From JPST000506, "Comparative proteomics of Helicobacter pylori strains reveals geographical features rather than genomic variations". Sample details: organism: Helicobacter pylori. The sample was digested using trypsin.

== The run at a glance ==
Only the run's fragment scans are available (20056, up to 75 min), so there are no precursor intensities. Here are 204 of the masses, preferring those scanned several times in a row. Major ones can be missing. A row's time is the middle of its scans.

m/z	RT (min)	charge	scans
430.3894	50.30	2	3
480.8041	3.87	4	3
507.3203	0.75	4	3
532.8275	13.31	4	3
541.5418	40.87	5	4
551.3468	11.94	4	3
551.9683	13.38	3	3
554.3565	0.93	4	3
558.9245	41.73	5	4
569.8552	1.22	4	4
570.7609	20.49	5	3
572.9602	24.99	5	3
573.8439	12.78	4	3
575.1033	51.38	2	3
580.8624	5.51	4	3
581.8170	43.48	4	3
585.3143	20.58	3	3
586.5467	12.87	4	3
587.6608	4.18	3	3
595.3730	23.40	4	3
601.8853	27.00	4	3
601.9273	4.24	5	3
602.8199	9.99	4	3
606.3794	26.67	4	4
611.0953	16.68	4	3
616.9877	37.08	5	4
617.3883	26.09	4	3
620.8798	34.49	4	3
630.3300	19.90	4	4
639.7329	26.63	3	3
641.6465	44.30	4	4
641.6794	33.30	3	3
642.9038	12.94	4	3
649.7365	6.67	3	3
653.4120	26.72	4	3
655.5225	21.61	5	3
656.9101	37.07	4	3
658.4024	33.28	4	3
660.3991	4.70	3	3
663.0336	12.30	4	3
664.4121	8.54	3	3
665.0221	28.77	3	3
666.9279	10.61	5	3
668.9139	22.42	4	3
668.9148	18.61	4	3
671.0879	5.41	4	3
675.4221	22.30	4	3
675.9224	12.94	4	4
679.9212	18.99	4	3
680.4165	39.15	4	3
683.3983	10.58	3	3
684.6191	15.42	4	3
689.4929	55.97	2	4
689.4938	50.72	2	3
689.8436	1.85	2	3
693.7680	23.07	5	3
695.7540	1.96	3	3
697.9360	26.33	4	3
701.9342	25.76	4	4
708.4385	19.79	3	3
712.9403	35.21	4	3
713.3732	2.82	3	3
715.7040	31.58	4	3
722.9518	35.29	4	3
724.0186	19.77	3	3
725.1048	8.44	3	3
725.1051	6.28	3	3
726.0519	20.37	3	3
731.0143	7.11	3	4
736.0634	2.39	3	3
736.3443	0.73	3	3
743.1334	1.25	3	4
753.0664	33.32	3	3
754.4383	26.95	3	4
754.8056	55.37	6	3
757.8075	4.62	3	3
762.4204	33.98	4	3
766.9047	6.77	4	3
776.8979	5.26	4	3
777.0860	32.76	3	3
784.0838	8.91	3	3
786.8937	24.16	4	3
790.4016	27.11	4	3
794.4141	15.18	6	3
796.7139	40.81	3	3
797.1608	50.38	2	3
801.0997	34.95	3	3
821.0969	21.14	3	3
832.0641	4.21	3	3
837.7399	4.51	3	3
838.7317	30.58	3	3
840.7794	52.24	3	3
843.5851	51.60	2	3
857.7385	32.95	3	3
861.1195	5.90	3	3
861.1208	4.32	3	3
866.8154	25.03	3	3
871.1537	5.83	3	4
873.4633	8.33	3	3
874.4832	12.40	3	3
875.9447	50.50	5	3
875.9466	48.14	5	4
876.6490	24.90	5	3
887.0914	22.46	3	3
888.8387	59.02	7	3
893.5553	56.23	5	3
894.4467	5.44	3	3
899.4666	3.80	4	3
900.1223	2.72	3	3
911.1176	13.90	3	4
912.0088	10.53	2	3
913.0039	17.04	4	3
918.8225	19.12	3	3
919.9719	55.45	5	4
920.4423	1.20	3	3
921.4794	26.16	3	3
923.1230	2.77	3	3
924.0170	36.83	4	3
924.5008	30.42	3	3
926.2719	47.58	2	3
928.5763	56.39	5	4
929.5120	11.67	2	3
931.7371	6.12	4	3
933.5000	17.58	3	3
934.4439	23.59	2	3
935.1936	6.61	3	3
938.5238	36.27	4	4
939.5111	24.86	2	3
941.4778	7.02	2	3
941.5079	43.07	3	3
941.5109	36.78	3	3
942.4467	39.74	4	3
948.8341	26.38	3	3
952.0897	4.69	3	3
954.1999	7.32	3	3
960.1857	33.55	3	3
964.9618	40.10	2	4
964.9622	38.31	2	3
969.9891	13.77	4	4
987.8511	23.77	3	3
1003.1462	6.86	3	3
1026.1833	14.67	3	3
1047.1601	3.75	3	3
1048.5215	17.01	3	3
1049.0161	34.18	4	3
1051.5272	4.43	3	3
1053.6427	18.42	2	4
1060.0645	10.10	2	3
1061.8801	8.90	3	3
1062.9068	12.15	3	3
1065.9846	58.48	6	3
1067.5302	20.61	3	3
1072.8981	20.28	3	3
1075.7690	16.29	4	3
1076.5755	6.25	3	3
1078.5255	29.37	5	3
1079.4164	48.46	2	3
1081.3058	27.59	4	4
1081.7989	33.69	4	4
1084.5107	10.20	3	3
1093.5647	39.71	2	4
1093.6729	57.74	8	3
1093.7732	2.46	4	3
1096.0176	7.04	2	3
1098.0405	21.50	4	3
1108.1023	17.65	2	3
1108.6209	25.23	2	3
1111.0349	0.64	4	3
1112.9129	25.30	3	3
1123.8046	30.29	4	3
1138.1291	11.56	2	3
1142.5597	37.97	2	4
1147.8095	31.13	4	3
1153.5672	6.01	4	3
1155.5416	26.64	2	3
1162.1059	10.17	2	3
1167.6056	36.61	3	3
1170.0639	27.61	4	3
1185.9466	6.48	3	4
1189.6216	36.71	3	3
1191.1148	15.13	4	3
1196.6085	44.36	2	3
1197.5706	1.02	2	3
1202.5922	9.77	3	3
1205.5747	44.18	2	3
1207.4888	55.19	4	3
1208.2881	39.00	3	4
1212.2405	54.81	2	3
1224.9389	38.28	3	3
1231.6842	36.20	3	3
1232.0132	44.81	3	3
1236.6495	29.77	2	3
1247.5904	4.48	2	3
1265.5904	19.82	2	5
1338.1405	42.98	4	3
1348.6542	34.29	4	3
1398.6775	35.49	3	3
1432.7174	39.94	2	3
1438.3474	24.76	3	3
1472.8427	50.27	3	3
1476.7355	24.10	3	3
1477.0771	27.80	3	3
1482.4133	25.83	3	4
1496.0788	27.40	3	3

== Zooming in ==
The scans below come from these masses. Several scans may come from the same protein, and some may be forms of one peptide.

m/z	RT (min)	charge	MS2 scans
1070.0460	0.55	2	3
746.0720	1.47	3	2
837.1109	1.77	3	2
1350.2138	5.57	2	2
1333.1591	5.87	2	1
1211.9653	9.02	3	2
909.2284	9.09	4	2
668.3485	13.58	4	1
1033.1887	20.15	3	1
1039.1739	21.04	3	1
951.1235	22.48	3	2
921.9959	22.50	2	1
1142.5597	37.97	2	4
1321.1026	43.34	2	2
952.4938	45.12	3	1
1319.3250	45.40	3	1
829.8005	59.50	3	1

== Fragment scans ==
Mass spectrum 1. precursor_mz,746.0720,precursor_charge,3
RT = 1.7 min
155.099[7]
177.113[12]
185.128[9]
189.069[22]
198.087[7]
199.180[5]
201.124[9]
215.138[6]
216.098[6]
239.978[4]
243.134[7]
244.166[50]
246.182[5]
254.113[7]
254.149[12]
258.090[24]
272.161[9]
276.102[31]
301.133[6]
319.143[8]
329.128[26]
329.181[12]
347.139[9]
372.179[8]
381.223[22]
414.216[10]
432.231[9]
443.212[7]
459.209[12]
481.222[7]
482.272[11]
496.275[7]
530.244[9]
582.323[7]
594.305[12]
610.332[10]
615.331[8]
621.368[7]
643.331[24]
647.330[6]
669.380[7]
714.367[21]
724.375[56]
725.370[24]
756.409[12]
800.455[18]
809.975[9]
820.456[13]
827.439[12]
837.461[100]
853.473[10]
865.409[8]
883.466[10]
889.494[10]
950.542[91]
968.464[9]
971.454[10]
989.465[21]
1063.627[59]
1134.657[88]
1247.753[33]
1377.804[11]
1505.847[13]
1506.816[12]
Ranking:
  MGSALASLEEIALILNQTHPK, probability 0.99
Protein: Bifunctional protein HldE (hldE, O25529)
Peak labels:
185.13,internal AL
189.07,b2
198.09,internal GSA-H2O
201.12,internal SL
215.14,internal LE-CO
216.10,internal GSA
243.13,internal LE
244.17,y2
254.15,internal SAL-H2O
258.09,b3-H2O
272.16,internal SAL
276.10,b3
319.14,a4
329.13,b4-H2O
329.18,internal GSAL
347.14,b4
372.18,internal LEE
381.22,y3
443.21,internal EEIA
459.21,internal SLEE
482.27,y4
610.33,y5
724.38,y6
809.98,y14++
837.46,y7
853.47,y15++
950.54,y8
971.45,b10-H2O
989.47,b10
1063.63,y9
1134.66,y10
1247.75,y11
1505.85,y13

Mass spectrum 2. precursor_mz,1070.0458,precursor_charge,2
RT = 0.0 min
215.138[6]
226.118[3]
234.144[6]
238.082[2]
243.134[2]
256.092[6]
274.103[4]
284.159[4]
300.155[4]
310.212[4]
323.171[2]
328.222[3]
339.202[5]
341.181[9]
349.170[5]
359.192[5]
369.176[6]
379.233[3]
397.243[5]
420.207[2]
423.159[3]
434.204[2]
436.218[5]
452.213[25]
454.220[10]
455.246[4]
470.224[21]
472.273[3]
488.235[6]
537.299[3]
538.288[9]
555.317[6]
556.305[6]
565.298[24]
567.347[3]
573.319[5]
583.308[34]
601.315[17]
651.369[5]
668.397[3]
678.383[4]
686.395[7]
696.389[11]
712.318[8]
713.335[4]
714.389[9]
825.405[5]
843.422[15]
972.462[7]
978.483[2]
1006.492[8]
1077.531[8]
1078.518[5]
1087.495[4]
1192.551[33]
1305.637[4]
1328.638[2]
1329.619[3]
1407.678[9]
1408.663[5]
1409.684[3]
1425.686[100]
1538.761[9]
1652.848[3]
Ranking:
  EGSLTLIPGALDFLEYAN(deam)SK, probability 0.99
Protein: 5'-nucleotidase, lipoprotein e(P4) family (RGC63_07010, A0A293V141)
Peak labels:
215.14,internal LT
226.12,internal PGA
234.14,y2
243.13,internal LE
256.09,b3-H2O
274.10,b3
300.16,internal ALD
310.21,internal LTL-H2O
328.22,internal LTL
339.20,internal IPGA
349.17,y3
359.19,internal GSLT
369.18,b4-H2O
420.21,y4
470.22,b5-H2O
488.24,b5
573.32,a6
583.31,b6-H2O
601.32,b6
696.39,b7-H2O
712.32,y6
713.34,y13++
714.39,b7
825.41,y7
972.46,y8
1087.50,y9
1328.64,y12
1407.68,y13-H2O
1408.66,y13-NH3
1425.69,y13
1538.76,y14

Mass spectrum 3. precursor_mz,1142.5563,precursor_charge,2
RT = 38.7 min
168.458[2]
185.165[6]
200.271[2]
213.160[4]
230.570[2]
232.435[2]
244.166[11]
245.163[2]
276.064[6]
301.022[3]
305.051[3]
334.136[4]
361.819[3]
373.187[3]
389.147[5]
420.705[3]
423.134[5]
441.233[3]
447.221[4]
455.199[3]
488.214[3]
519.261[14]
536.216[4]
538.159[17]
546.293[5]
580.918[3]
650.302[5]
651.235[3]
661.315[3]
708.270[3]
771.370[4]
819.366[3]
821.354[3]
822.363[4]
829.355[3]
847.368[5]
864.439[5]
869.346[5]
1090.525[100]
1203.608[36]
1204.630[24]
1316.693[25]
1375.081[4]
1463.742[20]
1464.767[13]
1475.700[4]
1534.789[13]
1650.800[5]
Ranking:
  VLC(cam)DFDAFLLPETLMSGMPK, probability 0.99
Protein: Uncharacterized protein (BB406_06015, A0A1V3AR19)
Peak labels:
185.17,a2
213.16,b2
244.17,y2
276.06,internal C(cam)D
334.14,internal FDA
373.19,b3
389.15,internal LC(cam)D
423.13,internal C(cam)DF
441.23,internal LPET
447.22,internal DAFL
488.21,b4
519.26,y5
536.22,internal LC(cam)DF
538.16,internal C(cam)DFD
650.30,y6
821.35,b7
864.44,y8
1090.53,y10
1203.61,y11
1316.69,y12
1463.74,y13
1534.79,y14

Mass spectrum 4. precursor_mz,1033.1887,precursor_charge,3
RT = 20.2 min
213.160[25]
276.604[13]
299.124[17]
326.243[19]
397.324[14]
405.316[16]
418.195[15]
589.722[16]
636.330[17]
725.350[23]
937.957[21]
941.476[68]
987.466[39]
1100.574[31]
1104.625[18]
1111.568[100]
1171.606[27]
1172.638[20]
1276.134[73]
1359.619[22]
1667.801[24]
Ranking:
  ENRLPDYVIAC(cam)VGGGSNAIGIFSAFLNDK, probability 0.60
Protein: Tryptophan synthase beta chain (trpB, P56142), if the peptide is right
Peak labels:
213.16,internal VI
636.33,y5
725.35,b6
941.48,y8
987.47,b8
1100.57,b9
1111.57,y10
1171.61,b10
1667.80,y17

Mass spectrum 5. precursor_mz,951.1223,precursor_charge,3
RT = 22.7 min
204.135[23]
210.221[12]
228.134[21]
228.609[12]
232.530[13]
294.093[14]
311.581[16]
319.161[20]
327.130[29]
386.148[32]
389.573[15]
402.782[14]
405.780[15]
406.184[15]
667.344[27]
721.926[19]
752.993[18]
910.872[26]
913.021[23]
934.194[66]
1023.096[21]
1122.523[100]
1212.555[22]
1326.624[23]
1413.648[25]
Ranking:
  INPNDLPDFDALISGFPC(cam)QAFSIN(deam)GK, probability 0.90
Protein: Cytosine-specific methyltransferase (CV728_01830, A0A518YHK0)
Peak labels:
204.14,y2
228.13,b2
319.16,y3
327.13,internal PND
386.15,internal PC(cam)Q
667.34,b6
1122.52,y10
1212.56,b11
1326.62,y12
1413.65,y13

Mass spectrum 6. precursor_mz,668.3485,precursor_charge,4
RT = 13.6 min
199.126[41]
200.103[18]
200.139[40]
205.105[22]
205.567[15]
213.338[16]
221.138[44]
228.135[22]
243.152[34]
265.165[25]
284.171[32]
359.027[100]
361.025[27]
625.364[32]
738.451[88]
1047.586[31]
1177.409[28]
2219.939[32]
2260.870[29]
Ranking:
  AQDNTAHDFIFFVAQNLIIIDHK, probability 0.60
Protein: a variant or close relative of Anthranilate synthase component 1 (trpE, O25869), if the peptide is right
Peak labels:
200.10,b2
284.17,y2
625.36,y5
738.45,y6

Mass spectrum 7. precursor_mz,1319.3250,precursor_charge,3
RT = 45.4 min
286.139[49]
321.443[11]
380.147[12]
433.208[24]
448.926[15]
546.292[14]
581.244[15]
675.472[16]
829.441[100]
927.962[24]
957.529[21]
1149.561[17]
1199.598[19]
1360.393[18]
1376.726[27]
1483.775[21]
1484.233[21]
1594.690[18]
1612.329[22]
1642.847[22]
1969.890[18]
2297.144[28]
Ranking:
  DAVFITSAWGLGENVVGGTINPDEFYVFKPTLEQNK, probability 0.60
Protein: Phosphoenolpyruvate synthase (ppsA, P56070), if the peptide is right
Peak labels:
286.14,b3
433.21,b4
546.29,b5
829.44,y7
927.96,y15++
957.53,y8
1642.85,y13
2297.14,y20

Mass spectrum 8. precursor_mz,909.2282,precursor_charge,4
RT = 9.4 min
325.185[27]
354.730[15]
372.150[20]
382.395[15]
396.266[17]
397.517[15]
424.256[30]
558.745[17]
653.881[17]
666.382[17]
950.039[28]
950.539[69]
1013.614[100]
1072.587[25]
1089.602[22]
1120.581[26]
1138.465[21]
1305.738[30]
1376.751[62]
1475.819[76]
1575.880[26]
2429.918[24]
Ranking:
  EFLNEQLENIDLNYPNLVVAYEPIWAIGTKK, probability 0.60
Protein: Triosephosphate isomerase (tpiA, A0A7K1NY68), if the peptide is right
Peak labels:
325.19,internal PNL
372.15,internal NEQ
424.26,internal PNLV
950.04,y17++
1013.61,y9
1376.75,y12
1475.82,y13

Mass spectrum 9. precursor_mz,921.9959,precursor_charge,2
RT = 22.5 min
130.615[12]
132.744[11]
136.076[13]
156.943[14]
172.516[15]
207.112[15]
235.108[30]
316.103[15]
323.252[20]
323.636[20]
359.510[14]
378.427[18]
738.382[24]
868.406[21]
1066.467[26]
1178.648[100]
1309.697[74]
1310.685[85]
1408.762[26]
Ranking:
  YAISVMNTLLAYLNTR, probability 0.90
Protein: IS701 family transposase (RGC53_02595, A0AAW8XCX4)
Peak labels:
136.08,imm. Y
207.11,a2
235.11,b2
1178.65,y10
1309.70,y11
1408.76,y12

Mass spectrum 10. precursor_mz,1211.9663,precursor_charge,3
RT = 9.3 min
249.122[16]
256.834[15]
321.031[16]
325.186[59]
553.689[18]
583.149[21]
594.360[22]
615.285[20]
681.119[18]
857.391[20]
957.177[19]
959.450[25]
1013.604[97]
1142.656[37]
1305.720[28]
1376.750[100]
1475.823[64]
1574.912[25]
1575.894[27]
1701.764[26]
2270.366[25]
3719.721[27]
Ranking:
  EFLNEQLENIDLNYPNLVVAYEPIWAIGTKK, probability 0.60
Protein: Triosephosphate isomerase (tpiA, A0A7K1NY68), if the peptide is right
Peak labels:
249.12,a2
325.19,internal PNL
594.36,internal PNLVVA
615.29,b5-H2O
857.39,b7-NH3
1013.60,y9
1142.66,y10
1305.72,y11
1376.75,y12
1475.82,y13
1574.91,y14

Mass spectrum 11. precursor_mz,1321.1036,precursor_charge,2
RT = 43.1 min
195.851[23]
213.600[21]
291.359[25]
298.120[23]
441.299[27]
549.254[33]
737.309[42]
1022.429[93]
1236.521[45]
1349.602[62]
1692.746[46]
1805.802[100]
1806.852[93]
Ranking:
  MGLC(cam)FQVLDDIIDVTQDEEESGK, probability 0.90
Protein: Polyprenyl synthetase family protein (C2842_04750, A0AAC8N0N9)
Peak labels:
549.25,y5
737.31,b6
1022.43,y9
1236.52,y11
1349.60,y12
1692.75,y15
1805.80,y16

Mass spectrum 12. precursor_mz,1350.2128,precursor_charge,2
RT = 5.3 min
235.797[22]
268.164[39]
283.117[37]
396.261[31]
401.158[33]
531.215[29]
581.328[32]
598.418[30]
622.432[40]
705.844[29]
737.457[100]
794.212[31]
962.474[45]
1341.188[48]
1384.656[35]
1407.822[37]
Ranking:
  KPAVILDLDETVLNTFDYAGYLTK, probability 0.60
Protein: 5'-nucleotidase, lipoprotein e(P4) family (RGC63_07010, A0A293V141), if the peptide is right
Peak labels:
268.16,internal PAV
396.26,b4
581.33,y5
622.43,b6
737.46,b7
1341.19,parent-H2O++
1407.82,b13

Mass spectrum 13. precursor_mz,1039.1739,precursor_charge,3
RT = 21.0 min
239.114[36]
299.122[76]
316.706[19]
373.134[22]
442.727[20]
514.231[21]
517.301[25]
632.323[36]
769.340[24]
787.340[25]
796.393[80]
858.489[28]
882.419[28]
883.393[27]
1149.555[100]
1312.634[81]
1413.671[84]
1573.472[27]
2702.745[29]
Ranking:
  ISVDNEEIPIM(ox)DGSALTYC(cam)MLLDEAGIK via the M+2 peak, probability 0.90
Protein: UDP-3-O-acyl-N-acetylglucosamine deacetylase (lpxC, O25692)
Peak labels:
373.13,internal NEE
517.30,y5
632.32,y6
769.34,b7-H2O
787.34,b7
858.49,y8
882.42,b8-H2O
883.39,b8-NH3
1149.56,y10
1312.63,y11
1413.67,y12

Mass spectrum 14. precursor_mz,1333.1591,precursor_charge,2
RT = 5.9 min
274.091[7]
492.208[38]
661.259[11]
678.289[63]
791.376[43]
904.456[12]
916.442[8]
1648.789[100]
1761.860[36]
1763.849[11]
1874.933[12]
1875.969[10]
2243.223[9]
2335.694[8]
Ranking:
  (cam)-FGTEWIILPNSLYGTWEDEPIK, probability 0.25
  (cam)-FGTEWIILPNSLYGTWEDEPLK, probability 0.10
These differ only by I and L, which have the same mass.
Protein: 5'-nucleotidase, lipoprotein e(P4) family (RGC63_07010, A0A293V141), if the peptide is right
Peak labels under the best match:
492.21,b4
678.29,b5
791.38,b6
904.46,b7
916.44,y7
1648.79,y14
1761.86,y15
1874.93,y16

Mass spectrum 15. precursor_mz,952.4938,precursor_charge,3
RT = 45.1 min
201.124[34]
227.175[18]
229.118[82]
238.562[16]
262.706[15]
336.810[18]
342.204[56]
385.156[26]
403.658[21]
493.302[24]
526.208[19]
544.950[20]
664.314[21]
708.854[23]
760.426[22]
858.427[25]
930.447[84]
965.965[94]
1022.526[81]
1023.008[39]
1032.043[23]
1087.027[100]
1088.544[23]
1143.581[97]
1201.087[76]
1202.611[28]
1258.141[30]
Ranking:
  DLLLDIEIAPC(cam)EIVRDDDNLALSSR, probability 0.90
Protein: Pantothenate synthetase (panC, P56061)
Peak labels:
201.12,a2
227.18,internal LL
229.12,b2
342.20,b3
760.43,y7
858.43,y8-NH3
930.45,y16++
965.97,y17++
1022.53,y18++
1087.03,y19++
1143.58,y20++
1201.09,y21++

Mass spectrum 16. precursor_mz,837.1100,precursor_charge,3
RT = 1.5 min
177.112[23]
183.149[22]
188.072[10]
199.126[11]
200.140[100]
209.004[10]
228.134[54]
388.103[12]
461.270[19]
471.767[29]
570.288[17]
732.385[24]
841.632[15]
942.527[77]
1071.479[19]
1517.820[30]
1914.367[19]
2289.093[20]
Ranking:
  NIIDFFNKPMLAYPIEAALNSK, probability 0.60
Protein: Pseudaminic acid cytidylyltransferase (pseF, A0A2T6VDD1), if the peptide is right
Peak labels:
200.14,a2
228.13,b2
461.27,y4
471.77,y9++
732.39,y7
942.53,y9
1517.82,y14

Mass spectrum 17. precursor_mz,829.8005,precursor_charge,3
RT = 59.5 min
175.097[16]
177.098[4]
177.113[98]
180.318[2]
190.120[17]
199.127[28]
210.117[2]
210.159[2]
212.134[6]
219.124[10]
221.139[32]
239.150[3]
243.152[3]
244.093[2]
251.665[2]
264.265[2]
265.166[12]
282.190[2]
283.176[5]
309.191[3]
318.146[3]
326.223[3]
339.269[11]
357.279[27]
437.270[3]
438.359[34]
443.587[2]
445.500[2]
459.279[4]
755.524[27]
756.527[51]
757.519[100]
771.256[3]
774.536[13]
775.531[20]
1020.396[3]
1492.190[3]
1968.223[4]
Ranking: no reliable match

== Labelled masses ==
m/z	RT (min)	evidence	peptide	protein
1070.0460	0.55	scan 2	EGSLTLIPGALDFLEYAN(deam)SK	5'-nucleotidase, lipoprotein e(P4) family (A0A293V141)
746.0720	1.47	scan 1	MGSALASLEEIALILNQTHPK	hldE
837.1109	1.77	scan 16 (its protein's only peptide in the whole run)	NIIDFFNKPMLAYPIEAALNSK (uncertain)	pseF, if the peptide is right (rests on one peptide)
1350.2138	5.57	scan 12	KPAVILDLDETVLNTFDYAGYLTK (uncertain)	5'-nucleotidase, lipoprotein e(P4) family (A0A293V141), if the peptide is right
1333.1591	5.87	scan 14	(cam)-FGTEWIILPNSLYGTWEDEPIK (only a guess)	5'-nucleotidase, lipoprotein e(P4) family (A0A293V141), if the peptide is right
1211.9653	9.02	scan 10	EFLNEQLENIDLNYPNLVVAYEPIWAIGTKK (uncertain)	tpiA, if the peptide is right
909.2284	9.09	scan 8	EFLNEQLENIDLNYPNLVVAYEPIWAIGTKK (uncertain)	tpiA, if the peptide is right
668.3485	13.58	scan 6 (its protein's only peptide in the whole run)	AQDNTAHDFIFFVAQNLIIIDHK (uncertain)	a variant or close relative of trpE, if the peptide is right (rests on one peptide)
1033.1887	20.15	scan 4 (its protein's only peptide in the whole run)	ENRLPDYVIAC(cam)VGGGSNAIGIFSAFLNDK (uncertain)	trpB, if the peptide is right (rests on one peptide)
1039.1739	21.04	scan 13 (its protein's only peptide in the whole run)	ISVDNEEIPIM(ox)DGSALTYC(cam)MLLDEAGIK via the M+2 peak	lpxC (rests on one peptide)
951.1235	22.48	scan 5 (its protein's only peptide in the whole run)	INPNDLPDFDALISGFPC(cam)QAFSIN(deam)GK	Cytosine-specific methyltransferase (A0A518YHK0) (rests on one peptide)
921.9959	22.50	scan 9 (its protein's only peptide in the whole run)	YAISVMNTLLAYLNTR	IS701 family transposase (A0AAW8XCX4) (rests on one peptide)
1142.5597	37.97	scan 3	VLC(cam)DFDAFLLPETLMSGMPK	Uncharacterized protein (A0A1V3AR19)
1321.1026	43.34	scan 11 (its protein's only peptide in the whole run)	MGLC(cam)FQVLDDIIDVTQDEEESGK	Polyprenyl synthetase family protein (A0AAC8N0N9) (rests on one peptide)
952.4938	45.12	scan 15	DLLLDIEIAPC(cam)EIVRDDDNLALSSR	panC
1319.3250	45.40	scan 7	DAVFITSAWGLGENVVGGTINPDEFYVFKPTLEQNK (uncertain)	ppsA, if the peptide is right
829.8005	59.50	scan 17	unassigned	-